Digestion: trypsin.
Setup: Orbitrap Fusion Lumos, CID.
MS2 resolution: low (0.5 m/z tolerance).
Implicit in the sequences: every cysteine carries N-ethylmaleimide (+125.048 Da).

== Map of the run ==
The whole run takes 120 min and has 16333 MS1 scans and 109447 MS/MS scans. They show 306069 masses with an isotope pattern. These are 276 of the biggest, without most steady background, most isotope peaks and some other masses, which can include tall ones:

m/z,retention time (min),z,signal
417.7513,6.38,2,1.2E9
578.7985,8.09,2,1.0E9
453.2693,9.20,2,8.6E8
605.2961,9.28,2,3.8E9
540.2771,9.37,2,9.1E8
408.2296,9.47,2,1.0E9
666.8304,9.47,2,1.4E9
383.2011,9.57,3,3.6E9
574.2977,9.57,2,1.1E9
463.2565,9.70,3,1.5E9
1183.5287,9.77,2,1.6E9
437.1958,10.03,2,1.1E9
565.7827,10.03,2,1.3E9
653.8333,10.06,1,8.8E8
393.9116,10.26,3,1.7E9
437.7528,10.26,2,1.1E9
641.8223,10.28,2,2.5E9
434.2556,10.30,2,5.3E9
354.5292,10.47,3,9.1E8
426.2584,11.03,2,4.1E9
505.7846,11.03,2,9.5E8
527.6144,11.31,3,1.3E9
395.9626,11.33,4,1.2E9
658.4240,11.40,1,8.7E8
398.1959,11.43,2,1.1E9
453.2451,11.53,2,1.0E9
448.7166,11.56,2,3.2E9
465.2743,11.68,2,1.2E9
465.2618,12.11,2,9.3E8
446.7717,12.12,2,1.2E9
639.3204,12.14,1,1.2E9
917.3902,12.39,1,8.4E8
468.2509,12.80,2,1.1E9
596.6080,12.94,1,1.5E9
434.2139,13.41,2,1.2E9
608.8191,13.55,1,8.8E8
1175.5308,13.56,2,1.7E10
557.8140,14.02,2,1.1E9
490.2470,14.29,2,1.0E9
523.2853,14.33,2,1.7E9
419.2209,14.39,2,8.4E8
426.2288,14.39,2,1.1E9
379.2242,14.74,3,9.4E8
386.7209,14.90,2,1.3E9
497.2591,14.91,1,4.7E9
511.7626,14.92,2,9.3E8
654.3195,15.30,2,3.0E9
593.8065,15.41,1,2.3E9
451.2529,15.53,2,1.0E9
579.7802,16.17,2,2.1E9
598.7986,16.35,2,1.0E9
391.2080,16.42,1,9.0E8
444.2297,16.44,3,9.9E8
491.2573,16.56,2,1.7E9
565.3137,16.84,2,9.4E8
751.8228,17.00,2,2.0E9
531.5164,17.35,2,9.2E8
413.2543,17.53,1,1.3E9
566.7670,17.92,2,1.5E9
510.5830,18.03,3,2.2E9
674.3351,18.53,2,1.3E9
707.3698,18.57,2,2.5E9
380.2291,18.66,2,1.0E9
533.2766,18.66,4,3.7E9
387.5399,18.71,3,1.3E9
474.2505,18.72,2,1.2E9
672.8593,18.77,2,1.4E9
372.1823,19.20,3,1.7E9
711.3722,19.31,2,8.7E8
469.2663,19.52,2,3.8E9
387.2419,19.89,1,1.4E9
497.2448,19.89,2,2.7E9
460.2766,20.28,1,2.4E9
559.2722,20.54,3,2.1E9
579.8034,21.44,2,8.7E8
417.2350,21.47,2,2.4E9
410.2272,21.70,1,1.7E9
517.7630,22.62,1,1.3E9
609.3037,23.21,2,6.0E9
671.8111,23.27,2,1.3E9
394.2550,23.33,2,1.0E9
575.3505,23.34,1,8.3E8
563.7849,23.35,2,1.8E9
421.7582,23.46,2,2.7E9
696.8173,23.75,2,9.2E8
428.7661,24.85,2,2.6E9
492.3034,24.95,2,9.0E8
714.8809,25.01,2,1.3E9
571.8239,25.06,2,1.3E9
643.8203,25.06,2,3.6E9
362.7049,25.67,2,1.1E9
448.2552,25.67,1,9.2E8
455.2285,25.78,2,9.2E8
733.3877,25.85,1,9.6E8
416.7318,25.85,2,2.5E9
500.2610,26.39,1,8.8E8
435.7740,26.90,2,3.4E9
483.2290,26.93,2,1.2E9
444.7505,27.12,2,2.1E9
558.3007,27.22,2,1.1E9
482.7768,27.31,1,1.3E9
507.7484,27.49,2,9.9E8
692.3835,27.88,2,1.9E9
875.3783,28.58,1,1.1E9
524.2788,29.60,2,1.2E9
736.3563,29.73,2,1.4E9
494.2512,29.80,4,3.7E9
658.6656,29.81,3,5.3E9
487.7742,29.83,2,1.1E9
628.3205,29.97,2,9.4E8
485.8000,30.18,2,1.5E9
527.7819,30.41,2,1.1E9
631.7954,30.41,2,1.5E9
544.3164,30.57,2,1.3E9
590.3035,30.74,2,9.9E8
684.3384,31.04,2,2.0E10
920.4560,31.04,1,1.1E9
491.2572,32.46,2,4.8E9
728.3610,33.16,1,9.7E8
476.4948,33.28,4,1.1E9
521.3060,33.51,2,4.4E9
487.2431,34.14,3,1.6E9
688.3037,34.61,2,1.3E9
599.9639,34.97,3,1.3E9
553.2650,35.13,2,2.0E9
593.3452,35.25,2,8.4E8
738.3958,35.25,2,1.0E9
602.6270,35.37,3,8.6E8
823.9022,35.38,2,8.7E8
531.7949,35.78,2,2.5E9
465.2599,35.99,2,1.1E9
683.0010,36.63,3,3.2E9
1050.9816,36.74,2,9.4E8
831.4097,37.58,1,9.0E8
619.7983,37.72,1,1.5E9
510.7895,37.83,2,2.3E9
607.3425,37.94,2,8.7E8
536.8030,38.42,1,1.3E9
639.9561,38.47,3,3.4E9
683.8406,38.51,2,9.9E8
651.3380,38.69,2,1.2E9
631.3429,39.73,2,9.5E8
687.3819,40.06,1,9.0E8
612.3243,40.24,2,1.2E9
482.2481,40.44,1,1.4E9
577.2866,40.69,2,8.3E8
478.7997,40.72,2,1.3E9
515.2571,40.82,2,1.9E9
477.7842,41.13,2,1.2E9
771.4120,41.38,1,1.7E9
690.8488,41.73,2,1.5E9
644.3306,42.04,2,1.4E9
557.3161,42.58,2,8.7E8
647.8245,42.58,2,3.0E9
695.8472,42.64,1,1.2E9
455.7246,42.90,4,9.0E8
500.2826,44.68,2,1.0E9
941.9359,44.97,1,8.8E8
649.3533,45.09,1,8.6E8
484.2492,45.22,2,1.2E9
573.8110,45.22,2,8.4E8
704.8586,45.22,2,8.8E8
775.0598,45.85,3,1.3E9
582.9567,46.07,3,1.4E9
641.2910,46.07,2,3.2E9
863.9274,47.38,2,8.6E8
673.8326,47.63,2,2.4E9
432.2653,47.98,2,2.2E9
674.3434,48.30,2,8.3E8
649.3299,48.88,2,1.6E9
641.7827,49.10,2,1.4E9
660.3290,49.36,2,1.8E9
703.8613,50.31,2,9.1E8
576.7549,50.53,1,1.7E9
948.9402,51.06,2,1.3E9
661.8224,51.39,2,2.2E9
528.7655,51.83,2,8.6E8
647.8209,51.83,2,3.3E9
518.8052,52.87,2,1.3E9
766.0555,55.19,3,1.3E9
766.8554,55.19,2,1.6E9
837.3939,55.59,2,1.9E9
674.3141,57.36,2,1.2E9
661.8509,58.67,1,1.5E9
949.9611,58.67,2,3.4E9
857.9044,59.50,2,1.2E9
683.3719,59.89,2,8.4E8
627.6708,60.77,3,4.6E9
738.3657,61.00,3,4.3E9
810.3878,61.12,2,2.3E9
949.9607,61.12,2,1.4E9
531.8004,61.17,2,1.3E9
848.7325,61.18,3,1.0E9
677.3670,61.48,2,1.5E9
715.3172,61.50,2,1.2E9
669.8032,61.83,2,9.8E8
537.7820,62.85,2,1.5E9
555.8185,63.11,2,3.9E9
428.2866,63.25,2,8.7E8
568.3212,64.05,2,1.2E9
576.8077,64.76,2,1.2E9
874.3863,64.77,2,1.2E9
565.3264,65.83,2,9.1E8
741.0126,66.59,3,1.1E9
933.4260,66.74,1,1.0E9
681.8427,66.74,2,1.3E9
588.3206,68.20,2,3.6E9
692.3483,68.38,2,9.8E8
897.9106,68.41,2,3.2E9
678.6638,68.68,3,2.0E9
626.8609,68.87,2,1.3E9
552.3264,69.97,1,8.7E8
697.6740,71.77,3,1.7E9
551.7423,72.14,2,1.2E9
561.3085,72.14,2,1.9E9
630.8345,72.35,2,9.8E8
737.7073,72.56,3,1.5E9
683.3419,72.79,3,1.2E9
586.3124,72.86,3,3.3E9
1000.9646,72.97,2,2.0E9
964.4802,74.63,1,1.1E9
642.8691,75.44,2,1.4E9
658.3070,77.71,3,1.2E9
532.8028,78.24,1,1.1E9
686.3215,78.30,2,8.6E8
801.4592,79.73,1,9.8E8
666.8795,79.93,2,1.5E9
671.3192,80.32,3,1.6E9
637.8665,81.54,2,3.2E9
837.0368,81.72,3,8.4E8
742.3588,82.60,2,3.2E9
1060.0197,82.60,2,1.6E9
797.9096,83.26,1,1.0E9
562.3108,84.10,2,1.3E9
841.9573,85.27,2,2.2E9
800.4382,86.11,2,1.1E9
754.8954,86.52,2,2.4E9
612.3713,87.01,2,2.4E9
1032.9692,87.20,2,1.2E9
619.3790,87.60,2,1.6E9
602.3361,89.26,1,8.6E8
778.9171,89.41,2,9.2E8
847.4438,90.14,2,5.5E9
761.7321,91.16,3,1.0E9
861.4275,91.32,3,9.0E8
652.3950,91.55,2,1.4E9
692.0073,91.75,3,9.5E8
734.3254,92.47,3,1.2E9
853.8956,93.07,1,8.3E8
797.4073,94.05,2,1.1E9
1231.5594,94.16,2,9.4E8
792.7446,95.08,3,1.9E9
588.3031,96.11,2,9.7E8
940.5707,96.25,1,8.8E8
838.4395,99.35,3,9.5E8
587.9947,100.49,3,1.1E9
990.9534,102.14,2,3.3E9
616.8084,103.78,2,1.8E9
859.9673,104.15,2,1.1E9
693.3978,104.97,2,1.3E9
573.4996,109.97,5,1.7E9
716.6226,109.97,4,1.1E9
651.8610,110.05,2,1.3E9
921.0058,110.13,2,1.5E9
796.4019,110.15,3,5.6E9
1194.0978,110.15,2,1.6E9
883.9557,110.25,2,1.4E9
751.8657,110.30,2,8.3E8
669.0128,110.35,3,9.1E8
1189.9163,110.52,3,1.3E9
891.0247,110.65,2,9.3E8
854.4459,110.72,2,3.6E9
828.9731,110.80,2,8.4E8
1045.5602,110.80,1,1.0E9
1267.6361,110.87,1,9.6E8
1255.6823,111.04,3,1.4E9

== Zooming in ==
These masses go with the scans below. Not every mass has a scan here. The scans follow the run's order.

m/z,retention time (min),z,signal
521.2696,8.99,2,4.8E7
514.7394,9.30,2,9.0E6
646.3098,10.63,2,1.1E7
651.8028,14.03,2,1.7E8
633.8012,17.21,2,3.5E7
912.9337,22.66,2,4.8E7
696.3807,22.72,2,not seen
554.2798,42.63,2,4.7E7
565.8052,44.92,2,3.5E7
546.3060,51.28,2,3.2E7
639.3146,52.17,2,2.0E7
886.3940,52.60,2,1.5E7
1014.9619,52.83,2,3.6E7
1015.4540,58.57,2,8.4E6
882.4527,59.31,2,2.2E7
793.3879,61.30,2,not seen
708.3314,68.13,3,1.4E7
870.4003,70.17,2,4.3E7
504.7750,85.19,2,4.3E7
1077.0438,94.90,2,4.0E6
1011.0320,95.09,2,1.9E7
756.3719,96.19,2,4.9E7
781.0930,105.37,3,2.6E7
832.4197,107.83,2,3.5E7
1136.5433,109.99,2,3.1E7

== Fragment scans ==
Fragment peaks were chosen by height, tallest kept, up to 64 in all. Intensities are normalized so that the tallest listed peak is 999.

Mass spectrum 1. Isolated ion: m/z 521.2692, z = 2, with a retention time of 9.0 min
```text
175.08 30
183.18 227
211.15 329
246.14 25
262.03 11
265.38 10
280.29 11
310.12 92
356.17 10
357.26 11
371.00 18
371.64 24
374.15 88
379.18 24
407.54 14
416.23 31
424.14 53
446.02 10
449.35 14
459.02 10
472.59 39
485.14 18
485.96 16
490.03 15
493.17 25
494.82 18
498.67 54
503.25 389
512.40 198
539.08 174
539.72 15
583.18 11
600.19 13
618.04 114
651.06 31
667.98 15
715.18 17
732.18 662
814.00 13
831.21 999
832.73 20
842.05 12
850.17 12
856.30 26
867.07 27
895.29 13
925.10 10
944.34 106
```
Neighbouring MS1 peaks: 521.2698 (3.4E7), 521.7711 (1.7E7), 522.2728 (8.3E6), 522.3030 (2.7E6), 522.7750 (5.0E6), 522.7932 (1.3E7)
Best hit: PLVNDEQAR, 0.99
Peak identities:
- y7, 831.21
- y6, 732.18
- y4, 503.25
- b2, 211.15
- a2, 183.18
- p-H2O^2, 512.40
- b5, 539.08
- y5, 618.04
- y8, 944.34
- b3, 310.12
- y3, 374.15
- b4, 424.14
- y8^2, 472.59
- b6-NH3, 651.06
- y7^2, 416.23
- y1, 175.08
- y2, 246.14

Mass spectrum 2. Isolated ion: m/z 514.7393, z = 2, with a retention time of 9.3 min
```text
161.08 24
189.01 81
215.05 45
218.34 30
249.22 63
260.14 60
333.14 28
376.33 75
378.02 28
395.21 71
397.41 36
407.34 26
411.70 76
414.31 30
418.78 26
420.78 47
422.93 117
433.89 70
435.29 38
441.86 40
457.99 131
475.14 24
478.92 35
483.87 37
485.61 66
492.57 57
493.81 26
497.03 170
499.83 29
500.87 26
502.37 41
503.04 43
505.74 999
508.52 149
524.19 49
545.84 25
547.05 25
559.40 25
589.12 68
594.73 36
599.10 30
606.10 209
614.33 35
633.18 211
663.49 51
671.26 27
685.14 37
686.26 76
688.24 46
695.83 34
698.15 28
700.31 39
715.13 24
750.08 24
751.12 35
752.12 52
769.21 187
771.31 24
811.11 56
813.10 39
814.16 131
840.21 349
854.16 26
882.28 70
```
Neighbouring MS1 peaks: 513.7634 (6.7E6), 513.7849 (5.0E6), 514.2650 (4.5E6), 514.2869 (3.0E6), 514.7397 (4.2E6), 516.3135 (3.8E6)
Best hit: GMAYTATDAK, 0.99
Peak identities:
- p-H2O^2, 505.74
- y8, 840.21
- y6, 606.10
- y7, 769.21
- b4, 422.93
- b2, 189.01
- b9, 882.28
- y6-NH3, 589.12
- b8, 811.11
- b5, 524.19
- y7-H2O, 751.12
- y3, 333.14

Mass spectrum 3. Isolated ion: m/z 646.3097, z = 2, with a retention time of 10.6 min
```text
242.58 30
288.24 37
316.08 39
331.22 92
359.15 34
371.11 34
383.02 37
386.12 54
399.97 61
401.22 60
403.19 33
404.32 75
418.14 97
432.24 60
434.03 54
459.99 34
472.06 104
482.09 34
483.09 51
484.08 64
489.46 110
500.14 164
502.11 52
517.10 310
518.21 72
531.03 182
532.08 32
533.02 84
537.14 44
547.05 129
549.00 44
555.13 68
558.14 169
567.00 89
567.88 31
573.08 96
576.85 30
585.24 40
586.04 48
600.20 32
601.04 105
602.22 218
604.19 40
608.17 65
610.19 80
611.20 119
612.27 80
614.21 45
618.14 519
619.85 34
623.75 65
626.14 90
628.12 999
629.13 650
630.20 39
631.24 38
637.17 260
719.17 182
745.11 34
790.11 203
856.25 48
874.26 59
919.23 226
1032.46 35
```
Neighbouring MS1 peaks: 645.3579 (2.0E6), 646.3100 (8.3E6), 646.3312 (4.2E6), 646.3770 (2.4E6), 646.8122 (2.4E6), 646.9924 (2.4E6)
Best hit: ASTIEAATENER, 0.99
Peak identities:
- y9^2, 517.10
- p-H2O^2, 637.17
- y8, 919.23
- y7, 790.11
- y6, 719.17
- y10-H2O^2, 558.14
- y4, 547.05
- y3, 418.14
- b6, 573.08
- b7-H2O, 626.14
- b6-H2O, 555.13
- b5-H2O, 484.08
- y3-H2O, 399.97
- b9, 874.26
- b5, 502.11
- b9-H2O, 856.25
- y9, 1032.46

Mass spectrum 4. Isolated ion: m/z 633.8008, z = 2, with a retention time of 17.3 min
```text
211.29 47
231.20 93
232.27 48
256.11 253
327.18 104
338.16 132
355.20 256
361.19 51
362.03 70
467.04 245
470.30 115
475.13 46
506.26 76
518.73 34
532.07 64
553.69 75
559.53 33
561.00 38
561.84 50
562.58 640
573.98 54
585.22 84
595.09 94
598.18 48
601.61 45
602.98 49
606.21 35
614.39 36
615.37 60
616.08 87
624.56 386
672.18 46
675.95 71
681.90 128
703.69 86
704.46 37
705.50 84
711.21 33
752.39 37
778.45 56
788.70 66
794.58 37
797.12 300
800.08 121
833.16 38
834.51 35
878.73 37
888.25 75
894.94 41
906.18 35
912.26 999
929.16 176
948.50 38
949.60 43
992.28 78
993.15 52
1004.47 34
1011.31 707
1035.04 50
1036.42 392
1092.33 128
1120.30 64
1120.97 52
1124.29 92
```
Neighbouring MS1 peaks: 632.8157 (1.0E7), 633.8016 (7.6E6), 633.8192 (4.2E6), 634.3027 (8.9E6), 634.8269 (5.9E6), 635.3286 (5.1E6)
Best hit: AAIVDDSQEYR, 0.99
Peak identities:
- y7, 912.26
- y8, 1011.31
- y9^2, 562.58
- p-H2O^2, 624.56
- y6, 797.12
- b4, 355.20
- b3, 256.11
- y3, 467.04
- b9, 929.16
- y2, 338.16
- b10, 1092.33
- y5, 681.90
- b8, 800.08
- b5, 470.30
- a4, 327.18
- y4, 595.09
- y9, 1124.29
- b6, 585.22
- y8^2, 506.26
- y10^2, 598.18
- b7, 672.18

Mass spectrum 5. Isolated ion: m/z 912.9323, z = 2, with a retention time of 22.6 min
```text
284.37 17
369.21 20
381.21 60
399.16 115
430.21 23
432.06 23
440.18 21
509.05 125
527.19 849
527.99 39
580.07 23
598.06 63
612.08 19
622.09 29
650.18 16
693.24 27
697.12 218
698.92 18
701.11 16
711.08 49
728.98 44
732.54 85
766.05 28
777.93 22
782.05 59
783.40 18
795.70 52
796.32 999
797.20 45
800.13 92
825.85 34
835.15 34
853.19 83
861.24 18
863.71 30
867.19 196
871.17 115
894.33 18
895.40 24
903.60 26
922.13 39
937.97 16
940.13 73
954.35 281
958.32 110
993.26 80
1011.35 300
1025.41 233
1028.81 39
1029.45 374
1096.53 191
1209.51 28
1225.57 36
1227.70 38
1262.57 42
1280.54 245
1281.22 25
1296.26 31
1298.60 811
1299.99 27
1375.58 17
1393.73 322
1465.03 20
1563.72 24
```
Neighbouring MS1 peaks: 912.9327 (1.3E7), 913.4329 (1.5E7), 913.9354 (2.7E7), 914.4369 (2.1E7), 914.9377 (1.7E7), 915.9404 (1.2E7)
Best hit: SSADAPAEAASAPTAPPADK, 0.99
Peak identities:
- y8, 796.32
- y5, 527.19
- b15, 1298.60
- b12, 1029.45
- y15, 1393.73
- b12-H2O, 1011.35
- y10, 954.35
- b15-H2O, 1280.54
- y11, 1025.41
- y15^2, 697.12
- y9, 867.19
- y12, 1096.53
- y5-H2O, 509.05
- b10, 871.17
- b11, 958.32
- b9, 800.13
- y16^2, 732.54
- b10-H2O, 853.19
- y6, 598.06
- b8-H2O, 711.08
- y8 isotope, 797.20
- b14, 1227.70
- y13, 1225.57
- y18^2, 825.85
- b14-H2O, 1209.51
- b18, 1563.72
- y4, 430.21
- b5, 432.06
- y6-H2O, 580.07
- y15-H2O, 1375.58

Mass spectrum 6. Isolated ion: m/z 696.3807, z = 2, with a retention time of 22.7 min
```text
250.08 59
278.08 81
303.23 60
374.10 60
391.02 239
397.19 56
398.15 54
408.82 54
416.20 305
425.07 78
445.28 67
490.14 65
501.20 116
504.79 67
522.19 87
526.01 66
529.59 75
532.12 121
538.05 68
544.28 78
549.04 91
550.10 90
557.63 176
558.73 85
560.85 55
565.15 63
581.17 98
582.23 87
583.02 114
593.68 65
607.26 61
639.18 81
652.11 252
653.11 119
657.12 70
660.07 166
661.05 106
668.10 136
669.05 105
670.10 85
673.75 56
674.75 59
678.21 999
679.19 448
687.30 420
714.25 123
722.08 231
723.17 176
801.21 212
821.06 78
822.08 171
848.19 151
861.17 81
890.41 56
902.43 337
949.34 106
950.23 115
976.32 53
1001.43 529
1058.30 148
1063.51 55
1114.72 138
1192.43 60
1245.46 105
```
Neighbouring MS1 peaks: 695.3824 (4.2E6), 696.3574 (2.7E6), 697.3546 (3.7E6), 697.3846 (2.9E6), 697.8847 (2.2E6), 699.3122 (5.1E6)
Best hit: NYIVTSGLKPGDK, 0.99
Peak identities:
- b6, 678.21
- y10, 1001.43
- b6 isotope, 679.19
- p-H2O^2, 687.30
- y9, 902.43
- y4, 416.20
- b3, 391.02
- y8, 801.21
- y11^2, 557.63
- b6-H2O, 660.07
- b8, 848.19
- y11, 1114.72
- y7, 714.25
- y10^2, 501.20
- b12, 1245.46
- y6-H2O or y12^2, 639.18
- b2, 278.08
- y5, 544.28
- y6, 657.12
- b4, 490.14
- b3-NH3, 374.10
- a2, 250.08
- b9, 976.32

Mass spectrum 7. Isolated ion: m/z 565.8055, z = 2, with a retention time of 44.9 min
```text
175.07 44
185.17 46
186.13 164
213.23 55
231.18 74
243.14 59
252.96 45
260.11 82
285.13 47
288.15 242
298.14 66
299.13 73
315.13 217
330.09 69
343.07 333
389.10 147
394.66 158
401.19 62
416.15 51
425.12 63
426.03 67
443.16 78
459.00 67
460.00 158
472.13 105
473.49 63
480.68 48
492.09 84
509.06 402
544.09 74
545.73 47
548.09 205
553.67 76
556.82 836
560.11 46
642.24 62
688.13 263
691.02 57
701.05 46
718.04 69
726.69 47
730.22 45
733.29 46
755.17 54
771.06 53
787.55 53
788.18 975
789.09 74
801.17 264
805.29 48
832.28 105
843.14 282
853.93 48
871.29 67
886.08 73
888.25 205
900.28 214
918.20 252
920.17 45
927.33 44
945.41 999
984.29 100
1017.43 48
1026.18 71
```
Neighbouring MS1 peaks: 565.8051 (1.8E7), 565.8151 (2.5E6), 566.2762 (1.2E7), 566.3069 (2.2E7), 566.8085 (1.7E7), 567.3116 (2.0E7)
Best hit: TEEEGLALIR, 0.99
Peak identities:
- p-H2O^2, 556.82
- b8, 843.14
- y2, 288.15
- y8, 900.28
- y4, 472.13
- y6, 642.24
- y3, 401.19
- b7, 730.22
- y1, 175.07

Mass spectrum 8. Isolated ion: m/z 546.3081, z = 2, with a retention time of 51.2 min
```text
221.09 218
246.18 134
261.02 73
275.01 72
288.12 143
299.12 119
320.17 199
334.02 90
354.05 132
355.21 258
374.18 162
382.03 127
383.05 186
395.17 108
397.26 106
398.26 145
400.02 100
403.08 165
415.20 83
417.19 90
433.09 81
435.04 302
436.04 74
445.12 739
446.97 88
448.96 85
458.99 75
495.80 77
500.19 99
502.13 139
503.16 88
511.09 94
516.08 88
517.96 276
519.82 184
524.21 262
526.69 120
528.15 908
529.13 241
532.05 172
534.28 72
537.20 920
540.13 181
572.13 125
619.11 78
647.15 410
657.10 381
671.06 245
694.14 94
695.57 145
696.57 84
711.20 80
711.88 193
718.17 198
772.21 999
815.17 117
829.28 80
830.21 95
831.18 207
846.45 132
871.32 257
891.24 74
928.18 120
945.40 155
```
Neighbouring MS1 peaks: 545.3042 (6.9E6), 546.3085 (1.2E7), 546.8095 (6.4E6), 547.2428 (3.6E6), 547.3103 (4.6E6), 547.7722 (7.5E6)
Best hit: YGVDLVAQVK, 0.99
Peak identities:
- y7, 772.21
- p-H2O^2, 537.20
- y4, 445.12
- b6, 647.15
- y6, 657.10
- b4, 435.04
- y8, 871.32
- b2, 221.09
- b3, 320.17
- b7, 718.17
- y3, 374.18
- b9, 945.40
- y2, 246.18
- b8, 846.45
- b8-NH3, 829.28
- a6, 619.11
- b4 isotope, 436.04

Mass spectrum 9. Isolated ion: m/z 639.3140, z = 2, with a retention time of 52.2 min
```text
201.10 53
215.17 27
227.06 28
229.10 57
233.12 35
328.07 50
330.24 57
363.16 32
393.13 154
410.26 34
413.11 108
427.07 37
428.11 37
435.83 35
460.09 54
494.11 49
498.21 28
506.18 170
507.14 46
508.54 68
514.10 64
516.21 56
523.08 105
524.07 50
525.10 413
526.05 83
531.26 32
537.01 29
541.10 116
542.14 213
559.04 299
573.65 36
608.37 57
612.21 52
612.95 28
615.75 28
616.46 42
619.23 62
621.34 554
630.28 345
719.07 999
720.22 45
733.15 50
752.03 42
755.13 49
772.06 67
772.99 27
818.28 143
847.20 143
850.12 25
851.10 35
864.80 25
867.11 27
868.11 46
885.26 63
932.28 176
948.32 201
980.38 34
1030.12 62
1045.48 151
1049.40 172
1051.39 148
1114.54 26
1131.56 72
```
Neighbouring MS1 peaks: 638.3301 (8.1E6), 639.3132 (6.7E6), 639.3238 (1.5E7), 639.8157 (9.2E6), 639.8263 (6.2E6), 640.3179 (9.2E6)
Best hit: MTLNVPQMDTK, 0.99
Peak identities:
- y6, 719.07
- p-H2O^2, 630.28
- b5, 559.04
- b5-NH3, 542.14
- y8, 932.28
- y9, 1045.48
- y7, 818.28
- b5-H2O, 541.10
- y9^2, 523.08
- b10, 1131.56
- b4, 460.09
- b3-H2O, 328.07
- y4, 494.11
- y6 isotope, 720.22
- y10^2, 573.65
- b2, 233.12
- y3, 363.16

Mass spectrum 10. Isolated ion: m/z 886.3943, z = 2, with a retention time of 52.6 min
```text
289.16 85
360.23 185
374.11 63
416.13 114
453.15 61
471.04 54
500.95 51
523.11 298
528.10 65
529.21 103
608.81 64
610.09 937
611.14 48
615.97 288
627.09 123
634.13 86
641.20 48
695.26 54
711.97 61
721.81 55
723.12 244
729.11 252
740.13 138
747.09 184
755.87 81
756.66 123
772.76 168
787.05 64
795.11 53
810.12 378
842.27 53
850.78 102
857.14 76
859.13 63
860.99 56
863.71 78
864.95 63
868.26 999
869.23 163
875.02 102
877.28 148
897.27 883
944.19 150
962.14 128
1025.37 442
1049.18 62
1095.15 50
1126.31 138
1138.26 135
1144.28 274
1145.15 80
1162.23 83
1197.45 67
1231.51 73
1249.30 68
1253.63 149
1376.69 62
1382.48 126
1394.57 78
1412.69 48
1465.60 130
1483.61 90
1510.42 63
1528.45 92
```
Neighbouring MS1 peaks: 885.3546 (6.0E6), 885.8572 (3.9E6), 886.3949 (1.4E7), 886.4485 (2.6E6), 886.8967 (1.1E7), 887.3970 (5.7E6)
Best hit: EMEEDLQSSISYAGGR, 0.99
Peak identities:
- y6, 610.09
- y9, 897.27
- y10, 1025.37
- y8, 810.12
- y5, 523.11
- b5-H2O, 615.97
- b10-H2O, 1144.28
- b6-H2O, 729.11
- y7, 723.12
- y4, 360.23
- b6, 747.09
- b8-H2O, 944.19
- y12, 1253.63
- p-H2O^2, 877.28
- y11, 1138.26
- b13-H2O, 1465.60
- b8, 962.14
- y13, 1382.48
- y12^2, 627.09
- y14^2, 756.66
- b7, 875.02
- b13, 1483.61
- b5, 634.13
- y3, 289.16
- b10, 1162.23
- b12-H2O, 1394.57
- b7-H2O, 857.14
- b11-H2O, 1231.51
- b11, 1249.30
- b9, 1049.18
- b4-H2O, 500.95
- y6 isotope, 611.14

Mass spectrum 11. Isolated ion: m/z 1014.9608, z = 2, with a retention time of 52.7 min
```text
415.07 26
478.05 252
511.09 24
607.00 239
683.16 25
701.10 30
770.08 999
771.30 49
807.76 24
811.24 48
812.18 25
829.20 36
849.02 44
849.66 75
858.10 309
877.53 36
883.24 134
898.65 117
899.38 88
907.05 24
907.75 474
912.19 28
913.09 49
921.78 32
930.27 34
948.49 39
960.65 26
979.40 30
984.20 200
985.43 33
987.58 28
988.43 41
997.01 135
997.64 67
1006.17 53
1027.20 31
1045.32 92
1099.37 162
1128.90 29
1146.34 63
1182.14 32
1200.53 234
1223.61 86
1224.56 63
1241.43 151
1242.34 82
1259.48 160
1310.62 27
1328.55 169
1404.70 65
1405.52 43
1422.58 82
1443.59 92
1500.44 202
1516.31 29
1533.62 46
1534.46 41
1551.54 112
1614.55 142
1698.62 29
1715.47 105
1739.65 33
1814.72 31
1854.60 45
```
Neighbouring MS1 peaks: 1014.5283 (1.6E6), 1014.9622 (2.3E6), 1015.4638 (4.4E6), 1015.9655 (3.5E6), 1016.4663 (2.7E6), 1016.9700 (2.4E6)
Best hit: TIVTNGDQTDTIYEGMDR, 0.99
Peak identities:
- y6, 770.08
- y16^2, 907.75
- y15^2, 858.10
- y4, 478.05
- y5, 607.00
- y10, 1200.53
- y13, 1500.44
- y8, 984.20
- y11, 1328.55
- y9, 1099.37
- b12, 1259.48
- b12-H2O, 1241.43
- y14, 1614.55
- y7, 883.24
- y16-H2O^2, 898.65
- b14, 1551.54
- y15, 1715.47
- b10, 1045.32
- y12, 1443.59
- b12-H2O isotope, 1242.34
- b13, 1422.58
- b11, 1146.34
- b8-H2O, 811.24
- b14-H2O, 1533.62
- b17, 1854.60
- b8, 829.20
- b9, 930.27
- b16, 1739.65
- y16, 1814.72
- b7, 701.10
- y15-NH3, 1698.62
- b4, 415.07
- b7-H2O, 683.16
- b5-H2O, 511.09
- y14^2, 807.76

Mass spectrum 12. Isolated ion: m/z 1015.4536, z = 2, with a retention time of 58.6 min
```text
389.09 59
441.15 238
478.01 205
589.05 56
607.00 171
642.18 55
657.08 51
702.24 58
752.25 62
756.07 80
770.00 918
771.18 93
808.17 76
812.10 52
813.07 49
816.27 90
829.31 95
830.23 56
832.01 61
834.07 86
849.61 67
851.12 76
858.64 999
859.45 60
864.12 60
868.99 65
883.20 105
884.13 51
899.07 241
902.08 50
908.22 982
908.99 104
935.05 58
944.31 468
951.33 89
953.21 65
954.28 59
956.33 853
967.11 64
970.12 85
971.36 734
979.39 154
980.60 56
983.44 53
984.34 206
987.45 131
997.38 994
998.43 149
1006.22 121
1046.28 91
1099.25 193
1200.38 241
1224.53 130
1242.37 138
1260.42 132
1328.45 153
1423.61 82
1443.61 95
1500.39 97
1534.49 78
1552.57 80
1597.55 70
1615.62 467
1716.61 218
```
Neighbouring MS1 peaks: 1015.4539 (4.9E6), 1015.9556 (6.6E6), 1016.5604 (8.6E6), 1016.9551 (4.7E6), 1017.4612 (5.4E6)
Relative to scan 11, this peptide measures about 0.99 Da heavier. The peaks in common include that scan's y8, y9, y10, y11, y12, y13, y14^2 and y16^2.
Best hit: TIVTN[Deamidated]GDQTDTIYEGMDR, 0.98
Peak identities:
- y15^2, 858.64
- y16^2, 908.22
- y6, 770.00
- y14, 1615.62
- y10, 1200.38
- y15, 1716.61
- y8, 984.34
- y4, 478.01
- y9, 1099.25
- y5, 607.00
- y11, 1328.45
- b12-H2O, 1242.37
- b12, 1260.42
- p-H2O^2, 1006.22
- y7, 883.20
- y13, 1500.39
- y12, 1443.61
- y6 isotope, 771.18
- b10, 1046.28
- b13, 1423.61
- b14, 1552.57
- b14-H2O, 1534.49
- y14^2, 808.17
- y14-H2O, 1597.55
- y6-H2O, 752.25
- b7, 702.24
- y5-H2O, 589.05
- b8-H2O, 812.10
- y7 isotope, 884.13

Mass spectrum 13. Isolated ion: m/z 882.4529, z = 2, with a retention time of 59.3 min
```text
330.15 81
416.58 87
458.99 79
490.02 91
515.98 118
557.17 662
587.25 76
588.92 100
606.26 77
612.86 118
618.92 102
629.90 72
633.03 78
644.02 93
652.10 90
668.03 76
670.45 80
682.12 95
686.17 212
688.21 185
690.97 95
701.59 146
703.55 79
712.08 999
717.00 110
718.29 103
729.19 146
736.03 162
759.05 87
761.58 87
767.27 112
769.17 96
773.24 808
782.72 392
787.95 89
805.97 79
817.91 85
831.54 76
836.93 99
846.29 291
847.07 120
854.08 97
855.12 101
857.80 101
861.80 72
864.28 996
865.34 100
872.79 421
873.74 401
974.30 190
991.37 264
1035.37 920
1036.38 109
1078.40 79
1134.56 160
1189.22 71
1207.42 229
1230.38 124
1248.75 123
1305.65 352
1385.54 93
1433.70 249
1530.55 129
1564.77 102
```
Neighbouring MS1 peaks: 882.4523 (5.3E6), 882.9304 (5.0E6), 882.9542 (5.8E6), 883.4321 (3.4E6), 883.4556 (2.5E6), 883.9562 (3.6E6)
Best hit: QAMQGNVYVSEPLISK, 0.98
Peak identities:
- b7-NH3, 712.08
- y9, 1035.37
- y7, 773.24
- y5, 557.17
- y14^2, 782.72
- y12, 1305.65
- b9, 991.37
- y13, 1433.70
- b11, 1207.42
- y6, 686.17
- b9-NH3, 974.30
- y10, 1134.56
- b7, 729.19
- b14, 1530.55
- y11, 1248.75
- b5, 515.98
- y9 isotope, 1036.38
- y14, 1564.77
- y3-NH3, 330.15
- b10, 1078.40
- b4, 458.99
- b11-H2O, 1189.22

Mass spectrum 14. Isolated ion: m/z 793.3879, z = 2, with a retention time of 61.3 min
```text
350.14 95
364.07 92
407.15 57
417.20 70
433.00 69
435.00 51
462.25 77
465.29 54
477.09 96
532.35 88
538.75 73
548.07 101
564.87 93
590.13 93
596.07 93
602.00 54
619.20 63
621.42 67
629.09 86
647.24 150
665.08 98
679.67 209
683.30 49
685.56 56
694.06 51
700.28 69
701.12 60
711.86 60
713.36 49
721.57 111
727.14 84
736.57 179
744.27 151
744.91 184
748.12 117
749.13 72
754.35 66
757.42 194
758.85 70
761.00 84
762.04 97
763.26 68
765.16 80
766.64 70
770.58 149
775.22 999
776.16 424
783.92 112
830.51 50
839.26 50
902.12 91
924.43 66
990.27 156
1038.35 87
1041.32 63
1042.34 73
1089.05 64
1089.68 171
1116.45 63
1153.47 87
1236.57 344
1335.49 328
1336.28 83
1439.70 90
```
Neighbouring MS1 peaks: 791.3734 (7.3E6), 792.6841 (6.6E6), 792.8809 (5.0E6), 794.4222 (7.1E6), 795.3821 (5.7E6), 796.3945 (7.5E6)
Best hit: LHVFVCDVDGQTK, 0.99
Peak identities:
- y10, 1236.57
- y11, 1335.49
- y8, 990.27
- y7-H2O, 744.27
- y6, 647.24
- y5, 548.07
- y7, 762.04
- b3, 350.14
- b5, 596.07
- b12, 1439.70
- b8, 1038.35
- b9, 1153.47
- y4, 433.00

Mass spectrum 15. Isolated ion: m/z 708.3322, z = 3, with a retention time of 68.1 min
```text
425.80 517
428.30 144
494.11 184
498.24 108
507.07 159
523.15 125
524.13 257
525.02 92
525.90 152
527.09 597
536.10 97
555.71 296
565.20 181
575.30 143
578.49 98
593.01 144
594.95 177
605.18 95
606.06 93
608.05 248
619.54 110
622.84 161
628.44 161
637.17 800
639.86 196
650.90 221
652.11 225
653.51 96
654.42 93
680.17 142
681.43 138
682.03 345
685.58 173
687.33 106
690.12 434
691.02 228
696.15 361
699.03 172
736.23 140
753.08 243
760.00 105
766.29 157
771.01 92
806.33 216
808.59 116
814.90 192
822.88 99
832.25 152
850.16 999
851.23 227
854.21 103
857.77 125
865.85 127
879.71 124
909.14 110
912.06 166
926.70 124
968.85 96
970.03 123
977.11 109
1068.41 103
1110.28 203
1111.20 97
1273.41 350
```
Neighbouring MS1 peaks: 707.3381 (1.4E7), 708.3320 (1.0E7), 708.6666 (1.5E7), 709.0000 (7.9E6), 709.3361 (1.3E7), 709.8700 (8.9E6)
Best hit: LWEAHASSLDYPTSAFGDR, 0.99
Peak identities:
- y8, 850.16
- b5 or b11^2, 637.17
- y8^2, 425.80
- b6-H2O, 690.12
- b11, 1273.41
- b10^2 or y10-H2O^2, 555.71
- y7, 753.08
- b6-H2O isotope, 691.02
- y8 isotope, 851.23
- y6, 652.11
- b10, 1110.28
- y4, 494.11
- y5, 565.20
- b12^2, 685.58
- y9^2, 507.07
- y8-H2O, 832.25
- b13^2 or y7-NH3, 736.23
- b9^2 or y9-H2O^2, 498.24
- b10 isotope, 1111.20

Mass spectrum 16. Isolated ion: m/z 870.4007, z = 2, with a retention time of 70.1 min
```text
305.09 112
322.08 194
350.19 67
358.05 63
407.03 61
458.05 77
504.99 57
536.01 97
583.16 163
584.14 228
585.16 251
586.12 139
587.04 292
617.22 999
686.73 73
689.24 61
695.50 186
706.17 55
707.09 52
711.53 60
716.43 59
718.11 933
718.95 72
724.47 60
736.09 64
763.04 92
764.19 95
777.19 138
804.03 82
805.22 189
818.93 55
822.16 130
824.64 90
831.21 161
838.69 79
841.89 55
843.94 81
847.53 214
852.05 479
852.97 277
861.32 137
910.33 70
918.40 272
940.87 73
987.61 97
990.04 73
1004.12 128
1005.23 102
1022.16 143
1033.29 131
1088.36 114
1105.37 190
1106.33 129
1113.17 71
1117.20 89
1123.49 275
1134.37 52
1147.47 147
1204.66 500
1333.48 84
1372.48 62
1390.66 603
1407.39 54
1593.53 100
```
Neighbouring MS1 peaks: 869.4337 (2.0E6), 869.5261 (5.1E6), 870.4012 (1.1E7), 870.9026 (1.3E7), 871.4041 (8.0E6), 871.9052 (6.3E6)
Best hit: WYGEGNDSITPEMIK, 0.99
Peak identities:
- y5, 617.22
- y6, 718.11
- y13, 1390.66
- y11, 1204.66
- b10, 1123.49
- y8, 918.40
- a2, 322.08
- b10-H2O, 1105.37
- b7-NH3, 805.22
- y7, 831.21
- y10, 1147.47
- b9, 1022.16
- y14^2, 777.19
- p-H2O^2, 861.32
- y9, 1033.29
- b7, 822.16
- b14, 1593.53
- b4, 536.01
- y12, 1333.48
- y13-H2O^2, 686.73
- y6 isotope, 718.95
- b2, 350.19
- y13-H2O, 1372.48
- b6-H2O, 689.24
- b3, 407.03

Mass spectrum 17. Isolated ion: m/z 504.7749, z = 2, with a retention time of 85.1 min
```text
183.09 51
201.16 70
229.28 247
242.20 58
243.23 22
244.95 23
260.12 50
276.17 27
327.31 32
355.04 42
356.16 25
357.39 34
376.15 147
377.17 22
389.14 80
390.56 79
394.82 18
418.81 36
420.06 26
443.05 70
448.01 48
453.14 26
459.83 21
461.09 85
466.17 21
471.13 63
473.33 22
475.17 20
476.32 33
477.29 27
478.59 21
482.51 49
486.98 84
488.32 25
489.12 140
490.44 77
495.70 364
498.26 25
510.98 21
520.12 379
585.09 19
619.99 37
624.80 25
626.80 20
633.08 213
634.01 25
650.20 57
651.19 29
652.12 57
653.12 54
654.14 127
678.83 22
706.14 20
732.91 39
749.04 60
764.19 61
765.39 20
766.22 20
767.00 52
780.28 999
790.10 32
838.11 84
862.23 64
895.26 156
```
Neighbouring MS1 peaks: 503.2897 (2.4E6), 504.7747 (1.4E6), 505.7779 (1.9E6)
Best hit: LDFIMELK, 0.99
Peak identities:
- y6, 780.28
- y4, 520.12
- p-H2O^2, 495.70
- y5, 633.08
- y7, 895.26
- b3, 376.15
- b4, 489.12
- a4, 461.09
- y3, 389.14
- b7, 862.23
- b4-H2O, 471.13
- y2, 260.12
- y5 isotope, 634.01
- b3 isotope, 377.17

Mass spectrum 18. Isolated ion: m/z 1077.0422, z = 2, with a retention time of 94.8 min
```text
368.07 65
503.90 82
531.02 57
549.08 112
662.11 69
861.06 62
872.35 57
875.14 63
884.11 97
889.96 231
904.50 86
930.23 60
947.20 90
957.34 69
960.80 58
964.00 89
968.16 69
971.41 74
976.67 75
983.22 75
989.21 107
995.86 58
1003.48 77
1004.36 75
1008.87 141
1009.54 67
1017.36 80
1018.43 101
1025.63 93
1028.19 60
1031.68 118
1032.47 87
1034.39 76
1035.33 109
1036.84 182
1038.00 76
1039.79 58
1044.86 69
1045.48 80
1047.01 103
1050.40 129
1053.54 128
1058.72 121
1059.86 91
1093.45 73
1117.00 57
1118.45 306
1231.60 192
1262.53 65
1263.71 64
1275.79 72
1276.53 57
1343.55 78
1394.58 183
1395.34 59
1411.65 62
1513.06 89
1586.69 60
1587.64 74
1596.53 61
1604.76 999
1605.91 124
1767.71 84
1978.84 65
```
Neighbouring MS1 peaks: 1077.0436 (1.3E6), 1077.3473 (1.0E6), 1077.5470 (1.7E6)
Best hit: SLNAYPIYIEVNNGTDLTR, 0.99
Peak identities:
- y14, 1604.76
- y10, 1118.45
- y11, 1231.60
- y12, 1394.58
- y14 isotope, 1605.91
- b5, 549.08
- b9, 1035.33
- y9, 989.21
- b9-NH3, 1018.43
- b8-H2O, 904.50
- y15, 1767.71
- y4, 503.90
- b9-H2O, 1017.36
- y14-NH3, 1587.64
- y9-H2O, 971.41
- y6, 662.11
- b18, 1978.84
- b4-H2O, 368.07
- y14-H2O, 1586.69
- y8-H2O, 872.35
- b5-H2O, 531.02

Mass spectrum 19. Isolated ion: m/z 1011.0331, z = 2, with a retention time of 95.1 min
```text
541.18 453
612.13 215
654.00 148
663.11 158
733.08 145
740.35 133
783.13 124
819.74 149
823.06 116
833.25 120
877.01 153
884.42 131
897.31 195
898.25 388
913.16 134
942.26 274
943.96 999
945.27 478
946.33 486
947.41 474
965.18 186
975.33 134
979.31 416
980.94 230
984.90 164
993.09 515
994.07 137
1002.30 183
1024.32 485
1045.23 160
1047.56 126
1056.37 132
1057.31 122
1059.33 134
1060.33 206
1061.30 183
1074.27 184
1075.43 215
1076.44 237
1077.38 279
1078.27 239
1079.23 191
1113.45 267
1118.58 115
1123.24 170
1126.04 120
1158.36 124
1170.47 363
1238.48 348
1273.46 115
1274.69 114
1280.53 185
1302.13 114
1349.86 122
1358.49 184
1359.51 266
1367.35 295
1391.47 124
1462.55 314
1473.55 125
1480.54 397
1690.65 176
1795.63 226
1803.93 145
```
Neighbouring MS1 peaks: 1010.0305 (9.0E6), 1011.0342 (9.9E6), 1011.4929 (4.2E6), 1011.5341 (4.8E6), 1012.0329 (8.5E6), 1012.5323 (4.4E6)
Best hit: MVFITAGMGGGTGTGAAPIIAK, 0.99
Peak identities:
- y21^2, 945.27
- y5, 541.18
- b17, 1480.54
- y10, 898.25
- y14, 1170.47
- b17-H2O, 1462.55
- y13, 1113.45
- y6, 612.13
- b10, 965.18
- y16, 1358.49
- b19, 1690.65
- b12, 1123.24
- b6, 663.11
- y8, 740.35
- y12, 1056.37
- b16-H2O, 1391.47
- b8-H2O, 833.25

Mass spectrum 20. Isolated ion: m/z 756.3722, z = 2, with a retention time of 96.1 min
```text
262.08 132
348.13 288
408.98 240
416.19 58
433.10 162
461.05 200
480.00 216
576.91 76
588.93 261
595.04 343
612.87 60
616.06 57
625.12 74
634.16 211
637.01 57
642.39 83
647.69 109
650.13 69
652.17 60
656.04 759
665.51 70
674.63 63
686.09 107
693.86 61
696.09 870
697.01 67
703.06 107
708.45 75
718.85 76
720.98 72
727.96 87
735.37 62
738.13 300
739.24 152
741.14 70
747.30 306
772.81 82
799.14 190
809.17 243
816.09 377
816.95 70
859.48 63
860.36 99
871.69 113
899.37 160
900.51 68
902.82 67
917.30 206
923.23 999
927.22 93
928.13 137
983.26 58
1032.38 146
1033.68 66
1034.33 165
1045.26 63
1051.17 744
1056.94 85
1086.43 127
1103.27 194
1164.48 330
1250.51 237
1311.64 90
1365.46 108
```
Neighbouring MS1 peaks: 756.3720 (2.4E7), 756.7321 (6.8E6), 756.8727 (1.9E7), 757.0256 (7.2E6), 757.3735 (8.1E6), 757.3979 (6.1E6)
Best hit: AEFLQNITDAFDK, 0.99
Peak identities:
- y8, 923.23
- y6, 696.09
- y11^2, 656.04
- y9, 1051.17
- b7, 816.09
- y5, 595.04
- y10, 1164.48
- p-H2O^2, 747.30
- y7, 809.17
- y3, 408.98
- b11, 1250.51
- y4, 480.00
- b8, 917.30
- b4, 461.05
- b10, 1103.27
- b7-NH3, 799.14
- y9-NH3, 1034.33
- a4, 433.10
- b9, 1032.38
- y2, 262.08
- b12, 1365.46
- b6-NH3, 686.09
- b6, 703.06
- b7 isotope, 816.95
- y6 isotope, 697.01

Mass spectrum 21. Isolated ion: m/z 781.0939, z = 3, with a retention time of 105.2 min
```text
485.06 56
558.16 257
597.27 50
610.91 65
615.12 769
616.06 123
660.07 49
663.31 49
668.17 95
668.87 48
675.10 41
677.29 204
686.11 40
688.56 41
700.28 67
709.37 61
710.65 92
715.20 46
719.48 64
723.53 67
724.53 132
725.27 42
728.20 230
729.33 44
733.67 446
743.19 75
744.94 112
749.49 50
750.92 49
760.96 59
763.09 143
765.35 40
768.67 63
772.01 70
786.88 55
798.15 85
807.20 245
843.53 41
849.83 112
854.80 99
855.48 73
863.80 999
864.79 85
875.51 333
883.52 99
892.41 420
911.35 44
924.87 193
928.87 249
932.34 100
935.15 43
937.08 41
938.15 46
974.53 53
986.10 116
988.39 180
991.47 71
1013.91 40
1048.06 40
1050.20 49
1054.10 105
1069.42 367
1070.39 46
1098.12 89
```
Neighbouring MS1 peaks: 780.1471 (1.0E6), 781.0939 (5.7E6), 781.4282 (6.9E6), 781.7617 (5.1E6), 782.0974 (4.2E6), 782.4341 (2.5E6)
Best hit: AGIQDPNRPLGSFLFLGPTGVGK, 0.99
Peak identities:
- b16^2, 863.80
- y7, 615.12
- b14^2, 733.67
- b17^2, 892.41
- b21^2, 1069.42
- y9, 875.51
- y6, 558.16
- y18^2, 928.87
- b15^2, 807.20
- y8, 728.20
- b13^2, 677.29
- y10, 988.39
- y7 isotope, 616.06
- b16-H2O^2, 854.80
- b17-H2O^2, 883.52
- a7 or b13-H2O^2, 668.17
- b22^2 or y21-H2O^2, 1098.12
- b19^2, 991.47
- b5, 485.06
- y8 isotope, 729.33

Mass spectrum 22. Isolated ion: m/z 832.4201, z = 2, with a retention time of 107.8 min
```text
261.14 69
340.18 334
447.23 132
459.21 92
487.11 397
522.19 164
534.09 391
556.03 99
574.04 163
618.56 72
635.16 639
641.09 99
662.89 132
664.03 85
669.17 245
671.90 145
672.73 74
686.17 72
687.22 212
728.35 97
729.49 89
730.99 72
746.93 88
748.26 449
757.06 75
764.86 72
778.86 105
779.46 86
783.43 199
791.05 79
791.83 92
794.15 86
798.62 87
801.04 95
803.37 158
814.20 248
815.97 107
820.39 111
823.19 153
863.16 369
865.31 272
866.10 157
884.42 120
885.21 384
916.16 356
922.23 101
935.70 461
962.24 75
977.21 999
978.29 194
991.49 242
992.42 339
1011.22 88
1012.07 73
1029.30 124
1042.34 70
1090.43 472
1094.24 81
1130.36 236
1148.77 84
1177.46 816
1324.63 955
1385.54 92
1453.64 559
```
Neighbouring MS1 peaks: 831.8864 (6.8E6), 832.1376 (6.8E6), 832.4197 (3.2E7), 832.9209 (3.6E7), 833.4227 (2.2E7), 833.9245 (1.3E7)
Best hit: PLEFSINDITSWNK, 0.99
Peak identities:
- y8, 977.21
- y11, 1324.63
- y10, 1177.46
- y5, 635.16
- y12, 1453.64
- y9, 1090.43
- y6, 748.26
- b4, 487.11
- y4, 534.09
- y7, 863.16
- b8, 916.16
- b3, 340.18
- b6-H2O, 669.17
- b10, 1130.36
- b6, 687.22
- y8 isotope, 978.29
- b5, 574.04
- p-H2O^2, 823.19
- y11^2, 662.89
- y3, 447.23
- b9, 1029.30
- b5-H2O, 556.03
- b7, 801.04
- b12-H2O, 1385.54
- a4, 459.21
- y2, 261.14

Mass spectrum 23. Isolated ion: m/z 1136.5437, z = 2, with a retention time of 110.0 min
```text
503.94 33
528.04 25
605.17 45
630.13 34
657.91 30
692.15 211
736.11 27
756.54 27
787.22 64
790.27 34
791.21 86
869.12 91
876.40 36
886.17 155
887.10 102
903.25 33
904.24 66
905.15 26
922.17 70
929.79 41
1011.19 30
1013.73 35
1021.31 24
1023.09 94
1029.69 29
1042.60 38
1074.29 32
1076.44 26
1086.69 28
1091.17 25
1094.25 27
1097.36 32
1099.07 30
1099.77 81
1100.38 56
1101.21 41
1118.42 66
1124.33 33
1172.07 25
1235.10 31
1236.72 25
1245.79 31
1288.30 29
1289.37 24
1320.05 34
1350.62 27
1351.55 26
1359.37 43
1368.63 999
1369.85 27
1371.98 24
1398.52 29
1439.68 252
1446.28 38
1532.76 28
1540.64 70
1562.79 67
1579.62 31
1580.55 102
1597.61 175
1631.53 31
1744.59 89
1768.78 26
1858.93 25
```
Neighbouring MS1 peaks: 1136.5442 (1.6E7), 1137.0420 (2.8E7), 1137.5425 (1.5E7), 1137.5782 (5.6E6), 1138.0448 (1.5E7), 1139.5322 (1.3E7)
Best hit: IGGWNFGTAPFTTMVSTSQNR, 0.99
Peak identities:
- y12, 1368.63
- y13, 1439.68
- y6, 692.15
- y15, 1597.61
- b9-H2O, 886.17
- b15, 1580.55
- y18^2 or y9, 1023.09
- y16, 1744.59
- y7, 791.21
- y8, 922.17
- y14, 1540.64
- y5, 605.17
- y17^2, 929.79
- a9, 876.40
- y10, 1124.33
- y4, 503.94
- y15-H2O, 1579.62
- b17, 1768.78
- b5, 528.04

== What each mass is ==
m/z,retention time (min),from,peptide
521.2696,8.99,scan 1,PLVNDEQAR
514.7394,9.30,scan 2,GMAYTATDAK
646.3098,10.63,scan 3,ASTIEAATENER
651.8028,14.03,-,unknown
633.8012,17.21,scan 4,AAIVDDSQEYR
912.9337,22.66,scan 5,SSADAPAEAASAPTAPPADK
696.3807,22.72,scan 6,NYIVTSGLKPGDK
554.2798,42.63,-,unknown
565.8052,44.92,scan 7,TEEEGLALIR
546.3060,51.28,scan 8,YGVDLVAQVK
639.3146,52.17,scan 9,MTLNVPQMDTK
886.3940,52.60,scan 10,EMEEDLQSSISYAGGR
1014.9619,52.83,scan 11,TIVTNGDQTDTIYEGMDR
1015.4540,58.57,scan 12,TIVTN[Deamidated]GDQTDTIYEGMDR
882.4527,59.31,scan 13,QAMQGNVYVSEPLISK
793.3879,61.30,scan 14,LHVFVCDVDGQTK
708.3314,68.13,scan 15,LWEAHASSLDYPTSAFGDR
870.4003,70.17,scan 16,WYGEGNDSITPEMIK
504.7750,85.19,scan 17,LDFIMELK
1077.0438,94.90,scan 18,SLNAYPIYIEVNNGTDLTR
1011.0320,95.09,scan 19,MVFITAGMGGGTGTGAAPIIAK
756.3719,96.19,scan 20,AEFLQNITDAFDK
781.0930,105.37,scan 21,AGIQDPNRPLGSFLFLGPTGVGK
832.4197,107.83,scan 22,PLEFSINDITSWNK
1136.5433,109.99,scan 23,IGGWNFGTAPFTTMVSTSQNR